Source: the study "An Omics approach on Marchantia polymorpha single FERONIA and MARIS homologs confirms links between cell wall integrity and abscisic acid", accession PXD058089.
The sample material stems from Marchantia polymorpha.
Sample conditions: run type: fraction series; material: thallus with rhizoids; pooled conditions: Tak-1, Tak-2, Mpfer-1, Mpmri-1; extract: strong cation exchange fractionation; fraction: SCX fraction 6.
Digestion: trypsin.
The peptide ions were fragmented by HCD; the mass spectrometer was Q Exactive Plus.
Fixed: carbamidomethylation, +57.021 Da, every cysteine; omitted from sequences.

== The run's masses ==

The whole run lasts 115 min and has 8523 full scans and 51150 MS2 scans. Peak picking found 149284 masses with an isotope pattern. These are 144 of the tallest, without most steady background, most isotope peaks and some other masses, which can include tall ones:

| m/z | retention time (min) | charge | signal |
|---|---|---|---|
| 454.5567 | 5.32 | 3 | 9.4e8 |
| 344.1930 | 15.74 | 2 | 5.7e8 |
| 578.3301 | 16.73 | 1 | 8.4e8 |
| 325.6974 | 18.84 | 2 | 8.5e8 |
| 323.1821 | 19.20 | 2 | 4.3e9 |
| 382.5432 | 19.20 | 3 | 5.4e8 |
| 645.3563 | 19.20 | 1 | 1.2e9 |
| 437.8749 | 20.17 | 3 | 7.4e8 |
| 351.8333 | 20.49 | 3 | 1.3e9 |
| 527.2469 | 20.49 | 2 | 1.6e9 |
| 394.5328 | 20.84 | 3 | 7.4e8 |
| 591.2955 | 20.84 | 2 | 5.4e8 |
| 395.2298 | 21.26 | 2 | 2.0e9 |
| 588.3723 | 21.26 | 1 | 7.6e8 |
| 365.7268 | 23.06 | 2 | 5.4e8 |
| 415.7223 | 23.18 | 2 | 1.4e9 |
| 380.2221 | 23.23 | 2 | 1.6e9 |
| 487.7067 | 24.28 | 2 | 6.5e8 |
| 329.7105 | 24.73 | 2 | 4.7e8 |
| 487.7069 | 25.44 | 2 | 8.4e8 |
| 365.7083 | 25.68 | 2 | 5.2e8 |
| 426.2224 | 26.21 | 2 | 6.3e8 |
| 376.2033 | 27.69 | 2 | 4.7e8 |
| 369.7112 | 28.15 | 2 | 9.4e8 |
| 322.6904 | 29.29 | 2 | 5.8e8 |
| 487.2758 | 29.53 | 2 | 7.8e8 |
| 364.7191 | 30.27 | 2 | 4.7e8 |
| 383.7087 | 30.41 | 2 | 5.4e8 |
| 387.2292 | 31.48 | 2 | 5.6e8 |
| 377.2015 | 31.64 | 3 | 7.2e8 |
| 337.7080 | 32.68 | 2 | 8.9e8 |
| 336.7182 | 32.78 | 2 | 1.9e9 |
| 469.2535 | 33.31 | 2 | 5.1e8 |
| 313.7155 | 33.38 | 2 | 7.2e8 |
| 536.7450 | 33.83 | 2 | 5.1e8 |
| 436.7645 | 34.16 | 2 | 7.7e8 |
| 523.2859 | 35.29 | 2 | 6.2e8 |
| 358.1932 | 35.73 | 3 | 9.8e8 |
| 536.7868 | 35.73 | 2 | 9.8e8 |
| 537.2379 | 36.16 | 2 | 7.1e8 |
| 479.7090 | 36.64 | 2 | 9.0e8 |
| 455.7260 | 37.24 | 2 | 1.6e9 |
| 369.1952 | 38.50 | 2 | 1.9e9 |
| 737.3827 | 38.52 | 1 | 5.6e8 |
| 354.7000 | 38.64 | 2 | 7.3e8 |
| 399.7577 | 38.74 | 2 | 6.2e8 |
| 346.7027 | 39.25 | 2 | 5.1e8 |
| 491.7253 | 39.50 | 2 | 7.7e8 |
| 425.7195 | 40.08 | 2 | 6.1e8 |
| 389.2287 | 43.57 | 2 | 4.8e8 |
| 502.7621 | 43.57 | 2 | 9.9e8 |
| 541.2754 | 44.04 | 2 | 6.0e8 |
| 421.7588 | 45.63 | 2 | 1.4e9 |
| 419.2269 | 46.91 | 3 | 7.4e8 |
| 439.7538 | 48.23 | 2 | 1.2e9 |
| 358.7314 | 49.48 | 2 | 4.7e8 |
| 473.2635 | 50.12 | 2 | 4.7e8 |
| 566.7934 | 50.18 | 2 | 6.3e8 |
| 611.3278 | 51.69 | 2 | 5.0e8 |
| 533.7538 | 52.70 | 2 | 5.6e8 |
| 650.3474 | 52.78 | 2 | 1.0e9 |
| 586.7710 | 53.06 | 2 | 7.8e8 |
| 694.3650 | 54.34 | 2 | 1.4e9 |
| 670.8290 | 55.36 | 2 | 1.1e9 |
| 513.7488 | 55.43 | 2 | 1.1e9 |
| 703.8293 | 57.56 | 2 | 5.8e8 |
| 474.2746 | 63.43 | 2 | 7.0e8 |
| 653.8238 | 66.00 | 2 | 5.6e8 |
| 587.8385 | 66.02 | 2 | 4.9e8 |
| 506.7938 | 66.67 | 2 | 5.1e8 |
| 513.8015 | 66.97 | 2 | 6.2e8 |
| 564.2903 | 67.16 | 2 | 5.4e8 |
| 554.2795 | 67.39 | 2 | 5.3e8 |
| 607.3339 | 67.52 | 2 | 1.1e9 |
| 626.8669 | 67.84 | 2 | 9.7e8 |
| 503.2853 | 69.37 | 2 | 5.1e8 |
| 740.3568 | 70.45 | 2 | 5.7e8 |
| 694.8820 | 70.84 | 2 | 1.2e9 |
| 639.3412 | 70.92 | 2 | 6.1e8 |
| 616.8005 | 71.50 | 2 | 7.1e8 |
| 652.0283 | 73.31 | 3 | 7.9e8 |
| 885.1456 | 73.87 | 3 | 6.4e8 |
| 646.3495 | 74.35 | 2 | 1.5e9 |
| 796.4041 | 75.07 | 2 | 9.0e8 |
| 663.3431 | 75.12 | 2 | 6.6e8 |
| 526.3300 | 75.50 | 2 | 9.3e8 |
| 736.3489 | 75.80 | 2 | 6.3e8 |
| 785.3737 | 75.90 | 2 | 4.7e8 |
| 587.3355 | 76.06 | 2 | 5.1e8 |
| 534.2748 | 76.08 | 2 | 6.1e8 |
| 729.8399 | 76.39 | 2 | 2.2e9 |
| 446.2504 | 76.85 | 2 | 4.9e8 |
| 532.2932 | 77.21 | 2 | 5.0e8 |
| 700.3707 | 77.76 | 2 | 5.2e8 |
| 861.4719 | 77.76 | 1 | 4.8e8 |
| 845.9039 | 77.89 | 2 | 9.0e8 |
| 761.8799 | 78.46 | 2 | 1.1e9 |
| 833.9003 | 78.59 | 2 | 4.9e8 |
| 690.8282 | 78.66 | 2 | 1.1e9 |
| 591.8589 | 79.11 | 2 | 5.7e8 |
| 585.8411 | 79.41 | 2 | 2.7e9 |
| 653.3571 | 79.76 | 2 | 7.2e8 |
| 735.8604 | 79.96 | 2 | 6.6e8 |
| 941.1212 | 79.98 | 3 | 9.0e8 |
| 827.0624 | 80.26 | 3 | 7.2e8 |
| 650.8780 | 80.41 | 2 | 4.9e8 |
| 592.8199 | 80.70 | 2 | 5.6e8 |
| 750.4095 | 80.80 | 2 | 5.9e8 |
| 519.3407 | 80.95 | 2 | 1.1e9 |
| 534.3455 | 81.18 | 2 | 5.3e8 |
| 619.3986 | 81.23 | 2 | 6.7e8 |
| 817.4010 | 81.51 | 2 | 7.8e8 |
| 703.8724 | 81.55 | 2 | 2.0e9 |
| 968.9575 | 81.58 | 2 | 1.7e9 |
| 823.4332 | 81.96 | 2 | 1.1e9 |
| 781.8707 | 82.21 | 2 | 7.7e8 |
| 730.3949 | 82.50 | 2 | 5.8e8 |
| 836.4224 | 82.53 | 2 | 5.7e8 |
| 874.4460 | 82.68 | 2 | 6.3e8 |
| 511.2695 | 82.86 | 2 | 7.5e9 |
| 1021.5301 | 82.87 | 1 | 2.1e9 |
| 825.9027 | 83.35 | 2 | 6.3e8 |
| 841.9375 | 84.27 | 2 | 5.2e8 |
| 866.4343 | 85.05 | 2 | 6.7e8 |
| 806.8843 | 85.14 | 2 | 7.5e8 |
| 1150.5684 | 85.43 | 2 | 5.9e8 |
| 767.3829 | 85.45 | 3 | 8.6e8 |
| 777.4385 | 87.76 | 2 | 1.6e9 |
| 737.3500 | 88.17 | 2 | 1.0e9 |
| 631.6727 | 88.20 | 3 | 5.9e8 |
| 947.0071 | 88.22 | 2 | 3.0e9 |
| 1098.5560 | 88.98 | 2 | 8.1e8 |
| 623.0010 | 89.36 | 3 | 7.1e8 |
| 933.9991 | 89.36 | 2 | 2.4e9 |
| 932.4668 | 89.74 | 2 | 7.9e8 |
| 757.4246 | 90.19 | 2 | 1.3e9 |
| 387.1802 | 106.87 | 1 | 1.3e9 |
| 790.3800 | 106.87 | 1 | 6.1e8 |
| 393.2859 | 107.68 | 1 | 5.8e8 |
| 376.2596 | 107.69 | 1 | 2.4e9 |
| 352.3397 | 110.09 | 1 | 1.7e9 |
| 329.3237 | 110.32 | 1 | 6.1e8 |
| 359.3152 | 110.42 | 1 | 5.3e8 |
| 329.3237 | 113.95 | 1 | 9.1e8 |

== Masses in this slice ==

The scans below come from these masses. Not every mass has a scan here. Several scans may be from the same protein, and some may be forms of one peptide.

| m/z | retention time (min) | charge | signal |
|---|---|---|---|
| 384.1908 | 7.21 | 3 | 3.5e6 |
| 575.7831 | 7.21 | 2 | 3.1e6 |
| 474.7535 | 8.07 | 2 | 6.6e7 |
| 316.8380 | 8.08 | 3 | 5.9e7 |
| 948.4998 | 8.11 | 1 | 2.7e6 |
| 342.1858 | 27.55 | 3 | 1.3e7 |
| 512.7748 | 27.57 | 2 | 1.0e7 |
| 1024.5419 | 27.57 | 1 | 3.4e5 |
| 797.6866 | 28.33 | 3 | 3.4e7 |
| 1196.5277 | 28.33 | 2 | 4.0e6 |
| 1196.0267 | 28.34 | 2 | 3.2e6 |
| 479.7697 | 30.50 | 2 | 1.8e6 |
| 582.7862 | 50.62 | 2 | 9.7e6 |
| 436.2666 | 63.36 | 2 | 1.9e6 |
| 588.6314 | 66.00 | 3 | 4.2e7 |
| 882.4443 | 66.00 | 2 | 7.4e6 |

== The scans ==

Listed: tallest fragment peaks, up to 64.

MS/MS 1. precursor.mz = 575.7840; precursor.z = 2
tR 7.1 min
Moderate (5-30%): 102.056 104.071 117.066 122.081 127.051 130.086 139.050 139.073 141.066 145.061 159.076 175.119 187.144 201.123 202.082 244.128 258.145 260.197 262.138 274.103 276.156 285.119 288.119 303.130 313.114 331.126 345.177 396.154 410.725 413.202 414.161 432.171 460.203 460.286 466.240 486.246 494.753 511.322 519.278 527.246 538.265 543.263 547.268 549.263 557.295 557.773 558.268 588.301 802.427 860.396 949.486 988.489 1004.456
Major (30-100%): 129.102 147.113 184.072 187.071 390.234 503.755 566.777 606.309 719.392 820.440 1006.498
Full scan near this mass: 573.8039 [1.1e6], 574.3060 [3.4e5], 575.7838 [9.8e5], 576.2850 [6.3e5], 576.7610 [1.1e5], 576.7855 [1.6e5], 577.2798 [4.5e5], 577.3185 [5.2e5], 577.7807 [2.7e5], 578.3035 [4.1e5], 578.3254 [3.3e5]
Assigned peaks:
y(1) +K 147.113
y(2) +D 262.138
y(3) +K 390.234
y(4) +E 519.278
y(5) +S 606.309
y(6) +I 719.392
y(7) +T 820.440
y(7)²⁺ 410.725
y(8) +E 949.486
y(9) +G 1006.498
y(9)²⁺ 503.755
y(10)²⁺ +S 547.268
b(2) +GS 145.061
b(3) +G 202.082
b(4) +E 331.126
b(5) +T 432.171
b(10) 1004.456
y(1)-H2O 129.102
y(1)-NH3 130.086
y(2)-H2O 244.128
y(5)-H2O 588.301
y(7)-H2O 802.427
y(8)-H2O²⁺ 466.240
y(9)-H2O 988.489
y(9)-H2O²⁺ 494.753
y(10)-H2O²⁺ 538.265
b(2)-H2O 127.051
b(3)-H2O 184.072
b(4)-H2O 313.114
b(5)-H2O 414.161
b(6)-H2O 527.246
a(2) 117.066
a(4) 303.130
prec-H2O²⁺ 566.777
internal GE-CO 159.076
internal GE 187.071
internal IS 201.123
internal EK 258.145
internal SGE 274.103
internal GET 288.119
internal SEK 345.177
internal SEKD 460.203
imm. E 102.056
Suggested sequence: GSGETISEKDK
How sure: 99%
Protein: Uncharacterized protein (Mp_5g00390, A0AAF6BDF6)

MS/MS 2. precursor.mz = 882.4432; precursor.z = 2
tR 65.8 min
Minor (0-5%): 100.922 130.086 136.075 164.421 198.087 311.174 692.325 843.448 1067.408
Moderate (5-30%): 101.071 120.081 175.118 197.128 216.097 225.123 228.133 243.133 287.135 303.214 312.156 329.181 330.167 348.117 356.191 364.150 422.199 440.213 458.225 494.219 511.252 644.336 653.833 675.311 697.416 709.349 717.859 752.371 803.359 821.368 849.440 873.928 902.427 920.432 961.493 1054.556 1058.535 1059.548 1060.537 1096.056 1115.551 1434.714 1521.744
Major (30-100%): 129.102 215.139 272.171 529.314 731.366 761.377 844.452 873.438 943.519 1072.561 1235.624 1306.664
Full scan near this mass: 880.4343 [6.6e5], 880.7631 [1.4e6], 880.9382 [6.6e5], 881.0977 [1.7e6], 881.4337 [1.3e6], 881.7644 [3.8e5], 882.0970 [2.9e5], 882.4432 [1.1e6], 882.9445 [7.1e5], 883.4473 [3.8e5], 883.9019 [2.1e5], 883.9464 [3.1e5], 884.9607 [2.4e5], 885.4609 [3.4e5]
Assigned peaks:
y(1) +R 175.118
y(2) +K 303.214
y(4) +PE 529.314
y(5) +D 644.336
y(6) +S 731.366
y(7) +L 844.452
y(8) +V 943.519
y(9) +E 1072.561
y(10) +Y 1235.624
y(11) +A 1306.664
y(11)²⁺ 653.833
y(12) +Q 1434.714
y(12)²⁺ 717.859
y(13) +S 1521.744
y(13)²⁺ 761.377
b(2) +EI 243.133
b(3) +S 330.167
b(4) +Q 458.225
b(6) +AY 692.325
b(7) +E 821.368
b(8) +V 920.432
y(9)-H2O 1054.556
y(12)-NH3²⁺ 709.349
y(13)-H2O²⁺ 752.371
b(2)-H2O 225.123
b(3)-H2O 312.156
b(4)-H2O 440.213
b(5)-H2O 511.252
b(7)-H2O 803.359
b(8)-H2O 902.427
a(2) 215.139
prec-H2O²⁺ 873.438
prec-NH3²⁺ 873.928
internal SQ-H2O 198.087
internal SQ 216.097
internal SQA 287.135
internal ISQ 329.181
internal AYE 364.150
imm. Q 101.071
imm. Y 136.075
Suggested sequence: EISQAYEVLSDPEKR
How sure: 99%
Protein: Uncharacterized protein (Mp_5g00390, A0AAF6BDF6)

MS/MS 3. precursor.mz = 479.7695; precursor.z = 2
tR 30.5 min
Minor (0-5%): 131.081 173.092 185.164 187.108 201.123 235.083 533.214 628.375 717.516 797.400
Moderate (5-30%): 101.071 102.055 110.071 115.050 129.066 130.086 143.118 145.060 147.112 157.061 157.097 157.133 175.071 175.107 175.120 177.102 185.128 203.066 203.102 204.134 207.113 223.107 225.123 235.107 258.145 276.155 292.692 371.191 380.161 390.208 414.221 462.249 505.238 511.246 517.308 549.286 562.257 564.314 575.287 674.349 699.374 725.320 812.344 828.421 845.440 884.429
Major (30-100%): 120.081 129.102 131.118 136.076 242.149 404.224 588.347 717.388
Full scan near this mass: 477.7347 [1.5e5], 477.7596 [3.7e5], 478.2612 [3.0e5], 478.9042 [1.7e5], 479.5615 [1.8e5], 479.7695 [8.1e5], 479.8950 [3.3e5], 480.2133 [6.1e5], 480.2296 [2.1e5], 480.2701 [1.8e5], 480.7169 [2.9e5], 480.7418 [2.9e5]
Assigned peaks:
y(1) +R 175.120
y(4) +GTA 404.224
y(5) +L 517.308
y(6) +A 588.347
y(7) +E 717.388
y(8) +Q 845.440
b(2) +LQ 242.149
b(3) +E 371.191
y(7)-H2O 699.374
y(8)-NH3 828.421
y(8)-H2O²⁺ 414.221
b(2)-NH3 225.123
imm. Q 101.071
imm. E 102.055
Suggested sequence: LQEALGTAR
How sure: 99%
Protein: TrmE-type G domain-containing protein (AXG93_4620s1750, A0A176VX28)

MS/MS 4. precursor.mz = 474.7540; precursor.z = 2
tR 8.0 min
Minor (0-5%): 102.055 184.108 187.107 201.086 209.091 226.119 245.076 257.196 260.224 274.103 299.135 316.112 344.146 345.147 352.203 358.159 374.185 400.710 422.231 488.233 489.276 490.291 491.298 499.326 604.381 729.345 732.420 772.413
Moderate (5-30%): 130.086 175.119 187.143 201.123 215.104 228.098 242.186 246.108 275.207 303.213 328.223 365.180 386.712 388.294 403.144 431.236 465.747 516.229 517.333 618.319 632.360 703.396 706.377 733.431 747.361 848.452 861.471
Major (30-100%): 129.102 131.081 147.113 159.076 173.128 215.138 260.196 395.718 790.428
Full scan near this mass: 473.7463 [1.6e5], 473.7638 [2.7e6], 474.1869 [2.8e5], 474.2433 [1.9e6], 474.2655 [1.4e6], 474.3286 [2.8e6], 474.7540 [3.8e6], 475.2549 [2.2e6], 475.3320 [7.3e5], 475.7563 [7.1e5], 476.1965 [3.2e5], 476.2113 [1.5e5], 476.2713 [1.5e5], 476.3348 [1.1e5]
Assigned peaks:
y(1) +K 147.113
y(2) +K 275.207
y(3) +L 388.294
y(4) +E 517.333
y(5) +D 632.360
y(6) +A 703.396
y(6)²⁺ 352.203
y(7) +S 790.428
y(7)²⁺ 395.718
y(8) +A 861.471
y(8)²⁺ 431.236
b(2) +SA 159.076
b(3) +S 246.108
y(1)-H2O 129.102
y(1)-NH3 130.086
y(2)-H2O 257.196
y(4)-H2O 499.326
y(7)-H2O 772.413
y(7)-H2O²⁺ 386.712
y(8)-H2O²⁺ 422.231
b(3)-H2O 228.098
b(4)-H2O 299.135
a(2) 131.081
prec-H2O²⁺ 465.747
internal LK 242.186
internal DE 245.076
internal SAD 274.103
internal ADE 316.112
internal DEL 358.159
internal SADE 403.144
imm. E 102.055
Suggested sequence: SASADELKK
How sure: 99%
Protein: Uncharacterized protein (Mp_5g00390, A0AAF6BDF6)

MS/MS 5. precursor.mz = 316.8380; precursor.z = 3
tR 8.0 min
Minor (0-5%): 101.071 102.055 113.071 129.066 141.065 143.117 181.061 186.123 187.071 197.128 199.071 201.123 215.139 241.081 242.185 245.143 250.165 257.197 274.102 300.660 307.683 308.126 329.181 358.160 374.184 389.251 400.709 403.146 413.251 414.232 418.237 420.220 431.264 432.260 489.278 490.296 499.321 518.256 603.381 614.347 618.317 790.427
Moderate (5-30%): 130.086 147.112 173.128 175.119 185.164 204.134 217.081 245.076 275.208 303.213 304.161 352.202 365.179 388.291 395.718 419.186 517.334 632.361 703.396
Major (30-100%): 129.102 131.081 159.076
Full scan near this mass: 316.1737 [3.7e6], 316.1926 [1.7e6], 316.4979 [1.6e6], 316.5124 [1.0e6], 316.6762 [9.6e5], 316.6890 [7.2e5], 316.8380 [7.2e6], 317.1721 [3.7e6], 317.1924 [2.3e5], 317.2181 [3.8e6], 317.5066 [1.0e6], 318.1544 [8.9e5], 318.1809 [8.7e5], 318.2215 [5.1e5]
The same neutral mass as scan 4, in a different charge state and at about the same time. Recurring here: scan 4's y(2), y(3), y(4), y(5), y(6), y(6)²⁺, y(7) and y(7)²⁺.
Assigned peaks:
y(1) +K 147.112
y(2) +K 275.208
y(3) +L 388.291
y(4) +E 517.334
y(5) +D 632.361
y(6) +A 703.396
y(6)²⁺ 352.202
y(7) +S 790.427
y(7)²⁺ 395.718
b(2) +SA 159.076
y(1)-H2O 129.102
y(1)-NH3 130.086
y(2)-H2O 257.197
y(4)-H2O 499.321
y(4)-H2O²⁺ 250.165
y(5)-H2O 614.347
b(2)-H2O 141.065
a(2) 131.081
internal AD 187.071
internal DE-CO 217.081
internal LK 242.185
internal DE 245.076
internal SAD 274.102
internal DEL 358.160
internal SADE 403.146
imm. E 102.055
Suggested sequence: SASADELKK
How sure: 99%
Protein: Uncharacterized protein (Mp_5g00390, A0AAF6BDF6)

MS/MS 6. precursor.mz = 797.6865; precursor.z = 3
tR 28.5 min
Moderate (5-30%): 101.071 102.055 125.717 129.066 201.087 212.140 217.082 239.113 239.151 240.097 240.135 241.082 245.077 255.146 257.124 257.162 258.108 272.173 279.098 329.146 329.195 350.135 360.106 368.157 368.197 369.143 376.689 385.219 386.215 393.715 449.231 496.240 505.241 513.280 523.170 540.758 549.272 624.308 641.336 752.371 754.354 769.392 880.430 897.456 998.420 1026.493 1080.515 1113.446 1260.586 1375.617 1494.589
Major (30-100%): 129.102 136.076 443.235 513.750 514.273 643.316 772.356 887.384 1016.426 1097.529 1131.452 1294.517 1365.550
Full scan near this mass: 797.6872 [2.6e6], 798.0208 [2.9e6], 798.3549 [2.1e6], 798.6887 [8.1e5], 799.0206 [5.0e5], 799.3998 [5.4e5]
Assigned peaks:
y(2) +PR 272.173
y(3) +G 329.195
y(4) +G 386.215
y(5) +G 443.235
y(6) +A 514.273
y(7) +E 643.316
y(8) +E 772.356
y(9) +D 887.384
y(10) +E 1016.426
y(11) +D 1131.452
y(12) +Y 1294.517
y(13) +A 1365.550
y(14) +E 1494.589
b(2) +KQ 257.162
b(3) +Q 385.219
b(4) +Q 513.280
b(5) +Q 641.336
b(6) +Q 769.392
b(7) +Q 897.456
b(7)²⁺ 449.231
b(8) +E 1026.493
b(8)²⁺ 513.750
b(9) +A 1097.529
b(9)²⁺ 549.272
b(10) +Y 1260.586
b(11) +D 1375.617
y(2)-NH3 255.146
y(8)-H2O 754.354
y(10)-H2O 998.420
y(11)-H2O 1113.446
b(2)-H2O 239.151
b(2)-NH3 240.135
b(3)-NH3 368.197
b(5)-NH3 624.308
b(6)-NH3 752.371
b(6)-NH3²⁺ 376.689
b(7)-NH3 880.430
b(8)-NH3²⁺ 505.241
b(9)-NH3 1080.515
b(9)-NH3²⁺ 540.758
internal AG 129.066
internal EA 201.087
internal DE-CO 217.082
internal QE-H2O 240.097
internal DE 245.077
internal QQ 257.124
internal QE 258.108
internal YD 279.098
internal QEA 329.146
internal AYD 350.135
internal DED 360.106
internal YDED 523.170
imm. Q 101.071
imm. E 102.055
imm. Y 136.076
Suggested sequence: KQQQQQQEAYDEDEEAGGGPR
How sure: 99%
Protein: Uncharacterized protein (Mp_5g00390, A0AAF6BDF6)

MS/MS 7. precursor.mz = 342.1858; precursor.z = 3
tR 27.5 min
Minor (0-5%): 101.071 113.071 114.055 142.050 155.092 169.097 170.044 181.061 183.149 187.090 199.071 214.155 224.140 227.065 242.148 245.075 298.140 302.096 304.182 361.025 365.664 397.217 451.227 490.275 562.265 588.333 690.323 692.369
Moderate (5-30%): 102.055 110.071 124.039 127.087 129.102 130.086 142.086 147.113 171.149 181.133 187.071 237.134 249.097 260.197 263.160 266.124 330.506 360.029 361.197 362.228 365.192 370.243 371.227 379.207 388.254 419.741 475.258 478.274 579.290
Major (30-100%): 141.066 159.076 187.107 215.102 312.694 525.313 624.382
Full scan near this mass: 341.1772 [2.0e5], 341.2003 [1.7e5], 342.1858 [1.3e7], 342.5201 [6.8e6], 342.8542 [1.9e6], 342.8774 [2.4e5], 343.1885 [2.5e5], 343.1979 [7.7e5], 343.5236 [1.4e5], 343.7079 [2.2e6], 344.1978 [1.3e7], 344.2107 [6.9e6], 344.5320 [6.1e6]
Assigned peaks:
y(1) +K 147.113
y(2) +L 260.197
y(3) +Q 388.254
y(4) +H 525.313
y(4)²⁺ 263.160
y(5) +V 624.382
y(5)²⁺ 312.694
y(6)²⁺ +V 362.228
y(7)²⁺ +D 419.741
b(2) +GE 187.071
b(3) +D 302.096
y(1)-H2O 129.102
y(1)-NH3 130.086
y(3)-H2O 370.243
y(3)-NH3 371.227
y(5)-NH3²⁺ 304.182
y(8)-H2O²⁺ 475.258
a(2) 159.076
internal DV-CO 187.107
internal QL-CO 214.155
internal DV 215.102
internal ED-H2O 227.065
internal VH 237.134
internal QL 242.148
internal ED 245.075
internal HQ 266.124
internal VHQ 365.192
internal HQL 379.207
internal DVVH 451.227
internal VHQL 478.274
imm. Q 101.071
imm. E 102.055
imm. H 110.071
Suggested sequence: GEDVVHQLK
How sure: 99%
Protein: Uncharacterized protein (Mp_5g00390, A0AAF6BDF6)

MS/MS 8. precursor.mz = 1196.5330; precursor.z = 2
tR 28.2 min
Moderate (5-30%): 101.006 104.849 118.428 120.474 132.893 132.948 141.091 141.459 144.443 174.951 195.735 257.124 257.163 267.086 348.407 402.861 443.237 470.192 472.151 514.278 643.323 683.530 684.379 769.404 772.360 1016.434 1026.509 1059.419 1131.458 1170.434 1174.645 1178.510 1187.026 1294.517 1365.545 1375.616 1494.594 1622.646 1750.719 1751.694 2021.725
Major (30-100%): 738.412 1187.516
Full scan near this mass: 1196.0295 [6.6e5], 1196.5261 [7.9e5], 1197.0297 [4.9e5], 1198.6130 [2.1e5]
Assigned peaks:
y(5) 443.237
y(6) +A 514.278
y(7) +E 643.323
y(8) +E 772.360
y(10) +ED 1016.434
y(11) +D 1131.458
y(12) +Y 1294.517
y(13) +A 1365.545
y(14) +E 1494.594
y(15) +Q 1622.646
y(16) +Q 1750.719
b(2) +KQ 257.163
b(6) 769.404
b(8) +QE 1026.509
b(11) +AYD 1375.616
y(19)-NH3²⁺ 1059.419
prec-H2O²⁺ 1187.026
prec-NH3²⁺ 1187.516
internal QQ 257.124
Suggested sequence: KQQQQQQEAYDEDEEAGGGPR selected as M+1
How sure: 99%
Protein: Uncharacterized protein (Mp_5g00390, A0AAF6BDF6)

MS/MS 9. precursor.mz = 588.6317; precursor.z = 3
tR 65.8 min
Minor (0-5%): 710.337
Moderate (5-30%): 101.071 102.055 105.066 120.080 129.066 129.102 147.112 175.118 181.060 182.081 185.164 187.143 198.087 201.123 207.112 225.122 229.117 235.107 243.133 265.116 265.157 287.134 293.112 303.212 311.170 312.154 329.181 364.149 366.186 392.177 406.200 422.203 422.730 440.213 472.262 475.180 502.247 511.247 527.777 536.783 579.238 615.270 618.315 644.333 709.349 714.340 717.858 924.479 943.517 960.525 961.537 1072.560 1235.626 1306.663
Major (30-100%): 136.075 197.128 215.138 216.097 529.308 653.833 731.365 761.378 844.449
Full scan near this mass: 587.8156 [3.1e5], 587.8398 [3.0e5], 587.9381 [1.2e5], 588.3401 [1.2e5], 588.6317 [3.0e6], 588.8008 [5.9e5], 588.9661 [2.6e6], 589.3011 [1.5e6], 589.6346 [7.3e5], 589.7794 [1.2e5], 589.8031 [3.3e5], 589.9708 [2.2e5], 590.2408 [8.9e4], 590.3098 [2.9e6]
The same neutral mass as scan 2, at another charge and at about the same time. Shared peaks include that scan's y(7), y(8), y(9), y(10), y(11), y(11)²⁺, y(12)²⁺ and y(13)²⁺.
Assigned peaks:
y(1) +R 175.118
y(2) +K 303.212
y(4) +PE 529.308
y(4)²⁺ 265.157
y(5) +D 644.333
y(6) +S 731.365
y(6)²⁺ 366.186
y(7) +L 844.449
y(7)²⁺ 422.730
y(8) +V 943.517
y(8)²⁺ 472.262
y(9) +E 1072.560
y(9)²⁺ 536.783
y(10) +Y 1235.626
y(10)²⁺ 618.315
y(11) +A 1306.663
y(11)²⁺ 653.833
y(12)²⁺ +Q 717.858
y(13)²⁺ +S 761.378
b(2) +EI 243.133
y(6)-NH3 714.340
y(9)-H2O²⁺ 527.777
y(12)-NH3²⁺ 709.349
b(2)-H2O 225.122
b(3)-H2O 312.154
b(4)-H2O 440.213
b(5)-H2O 511.247
a(1) 102.055
a(2) 215.138
internal SQ-H2O 198.087
internal IS 201.123
internal AY-CO 207.112
internal SQ 216.097
internal EV 229.117
internal AY 235.107
internal YE-CO 265.116
internal SQA 287.134
internal YE 293.112
internal ISQ-H2O 311.170
internal ISQ 329.181
internal AYE 364.149
imm. Q 101.071
imm. Y 136.075
Suggested sequence: EISQAYEVLSDPEKR
How sure: 99%
Protein: Uncharacterized protein (Mp_5g00390, A0AAF6BDF6)

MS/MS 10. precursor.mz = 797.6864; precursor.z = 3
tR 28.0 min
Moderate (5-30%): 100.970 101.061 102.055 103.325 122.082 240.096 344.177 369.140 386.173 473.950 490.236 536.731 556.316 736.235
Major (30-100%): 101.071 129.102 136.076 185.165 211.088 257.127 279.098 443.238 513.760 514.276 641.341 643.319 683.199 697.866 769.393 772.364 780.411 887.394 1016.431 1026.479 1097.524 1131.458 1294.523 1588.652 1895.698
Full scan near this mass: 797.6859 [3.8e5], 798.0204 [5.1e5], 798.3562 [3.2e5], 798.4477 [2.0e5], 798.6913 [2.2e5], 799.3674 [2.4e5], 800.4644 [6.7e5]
The same precursor as scan 6. The peaks in common include that scan's y(5), y(6), y(7), y(8), y(9), y(10), y(11) and y(12).
Assigned peaks:
y(5) 443.238
y(6) +A 514.276
y(7) +E 643.319
y(8) +E 772.364
y(9) +D 887.394
y(10) +E 1016.431
y(11) +D 1131.458
y(12) +Y 1294.523
b(5) 641.341
b(6) +Q 769.393
b(8)²⁺ +QE 513.760
internal QQ 257.127
internal YD 279.098
imm. Q 101.071
imm. E 102.055
imm. Y 136.076
Suggested sequence: KQQQQQQEAYDEDEEAGGGPR
How sure: 99%
Protein: Uncharacterized protein (Mp_5g00390, A0AAF6BDF6)

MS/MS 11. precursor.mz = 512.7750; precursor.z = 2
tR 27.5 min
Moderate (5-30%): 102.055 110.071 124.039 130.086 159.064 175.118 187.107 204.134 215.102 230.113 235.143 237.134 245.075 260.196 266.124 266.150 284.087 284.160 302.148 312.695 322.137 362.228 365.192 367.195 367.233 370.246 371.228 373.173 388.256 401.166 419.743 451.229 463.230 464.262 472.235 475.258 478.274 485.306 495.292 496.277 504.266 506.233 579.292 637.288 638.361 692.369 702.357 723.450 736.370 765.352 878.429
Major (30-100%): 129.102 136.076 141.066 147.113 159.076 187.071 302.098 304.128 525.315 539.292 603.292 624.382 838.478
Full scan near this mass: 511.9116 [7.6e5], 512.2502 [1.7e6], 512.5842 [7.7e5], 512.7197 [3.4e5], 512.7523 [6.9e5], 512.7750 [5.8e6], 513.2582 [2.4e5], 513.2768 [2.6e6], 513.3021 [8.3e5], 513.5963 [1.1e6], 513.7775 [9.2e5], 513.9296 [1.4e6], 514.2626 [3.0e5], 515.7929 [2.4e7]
Same neutral mass as scan 7, in a different charge state and at about the same time. The peaks in common include that scan's y(1), y(2), y(3), y(4), y(5), y(5)²⁺, y(6)²⁺ and y(7)²⁺.
Assigned peaks:
y(1) +K 147.113
y(2) +L 260.196
y(3) +Q 388.256
y(4) +H 525.315
y(5) +V 624.382
y(5)²⁺ 312.695
y(6) +V 723.450
y(6)²⁺ 362.228
y(7) +D 838.478
y(7)²⁺ 419.743
b(2) +GE 187.071
b(3) +D 302.098
b(4) +V 401.166
b(6) +VH 637.288
b(7) +Q 765.352
b(8) +L 878.429
y(1)-H2O 129.102
y(1)-NH3 130.086
y(3)-H2O 370.246
y(3)-NH3 371.228
y(8)-H2O²⁺ 475.258
b(3)-H2O 284.087
a(2) 159.076
a(4) 373.173
prec-NH3²⁺ 504.266
internal DV-CO 187.107
internal DV 215.102
internal VH 237.134
internal ED 245.075
internal HQ 266.124
internal VHQ 365.192
internal DVVH 451.229
internal VVHQ 464.262
internal VHQL 478.274
imm. E 102.055
imm. H 110.071
Suggested sequence: GEDVVHQLK
How sure: 99%
Protein: Uncharacterized protein (Mp_5g00390, A0AAF6BDF6)

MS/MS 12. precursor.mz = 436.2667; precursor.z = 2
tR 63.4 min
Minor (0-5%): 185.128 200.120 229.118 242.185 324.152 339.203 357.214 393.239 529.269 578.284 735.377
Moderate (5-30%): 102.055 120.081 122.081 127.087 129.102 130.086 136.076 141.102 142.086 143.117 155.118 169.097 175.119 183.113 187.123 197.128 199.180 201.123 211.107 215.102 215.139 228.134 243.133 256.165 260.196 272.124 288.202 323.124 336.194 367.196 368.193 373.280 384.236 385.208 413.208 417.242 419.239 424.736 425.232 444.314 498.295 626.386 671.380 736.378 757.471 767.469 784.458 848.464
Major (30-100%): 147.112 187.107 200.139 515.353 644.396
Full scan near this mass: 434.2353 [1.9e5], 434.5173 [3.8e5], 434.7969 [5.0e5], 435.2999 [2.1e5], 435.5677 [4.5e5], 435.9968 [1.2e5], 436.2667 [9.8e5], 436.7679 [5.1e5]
Assigned peaks:
y(1) +K 147.112
y(2) +L 260.196
y(3) +L 373.280
y(4) +A 444.314
y(5) +A 515.353
y(6) +E 644.396
b(2) +NL 228.134
y(1)-H2O 129.102
y(1)-NH3 130.086
y(2)-H2O 242.185
y(6)-H2O 626.386
b(2)-NH3 211.107
a(2) 200.139
internal AAL 256.165
internal EAA 272.124
internal LEAA 385.208
imm. E 102.055
Suggested sequence: NLEAALLK
How sure: 99%
Protein: TrmE-type G domain-containing protein (AXG93_4620s1750, A0A176VX28)

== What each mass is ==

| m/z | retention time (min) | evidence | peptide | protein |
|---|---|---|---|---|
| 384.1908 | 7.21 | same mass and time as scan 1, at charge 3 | GSGETISEKDK | Uncharacterized protein (A0AAF6BDF6) |
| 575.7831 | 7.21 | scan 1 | GSGETISEKDK | Uncharacterized protein (A0AAF6BDF6) |
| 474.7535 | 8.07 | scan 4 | SASADELKK | Uncharacterized protein (A0AAF6BDF6) |
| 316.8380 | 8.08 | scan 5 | SASADELKK | Uncharacterized protein (A0AAF6BDF6) |
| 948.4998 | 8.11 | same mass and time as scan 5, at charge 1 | SASADELKK | Uncharacterized protein (A0AAF6BDF6) |
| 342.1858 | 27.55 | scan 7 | GEDVVHQLK | Uncharacterized protein (A0AAF6BDF6) |
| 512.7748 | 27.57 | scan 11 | GEDVVHQLK | Uncharacterized protein (A0AAF6BDF6) |
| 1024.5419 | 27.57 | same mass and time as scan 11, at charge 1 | GEDVVHQLK | Uncharacterized protein (A0AAF6BDF6) |
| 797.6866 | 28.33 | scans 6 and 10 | KQQQQQQEAYDEDEEAGGGPR | Uncharacterized protein (A0AAF6BDF6) |
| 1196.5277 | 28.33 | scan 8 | KQQQQQQEAYDEDEEAGGGPR selected as M+1 | Uncharacterized protein (A0AAF6BDF6) |
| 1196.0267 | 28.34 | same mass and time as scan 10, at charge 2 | KQQQQQQEAYDEDEEAGGGPR | Uncharacterized protein (A0AAF6BDF6) |
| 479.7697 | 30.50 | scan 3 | LQEALGTAR | TrmE-type G domain-containing protein (A0A176VX28) |
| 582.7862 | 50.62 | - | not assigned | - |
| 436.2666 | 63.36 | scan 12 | NLEAALLK | TrmE-type G domain-containing protein (A0A176VX28) |
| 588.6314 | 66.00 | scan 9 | EISQAYEVLSDPEKR | Uncharacterized protein (A0AAF6BDF6) |
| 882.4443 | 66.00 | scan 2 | EISQAYEVLSDPEKR | Uncharacterized protein (A0AAF6BDF6) |

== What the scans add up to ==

- Scans 1, 2, 4, 5, 6, 7, 8, 9, 10 and 11: 5 peptides of Uncharacterized protein (Mp_5g00390, A0AAF6BDF6). These scans cover residues 23-31, 53-67, 120-128, 198-208 and 395-415 of its 421 residues.
- Scans 3 and 12: 2 peptides of TrmE-type G domain-containing protein (AXG93_4620s1750, A0A176VX28). These scans cover residues 291-299 and 481-488 of its 570 residues.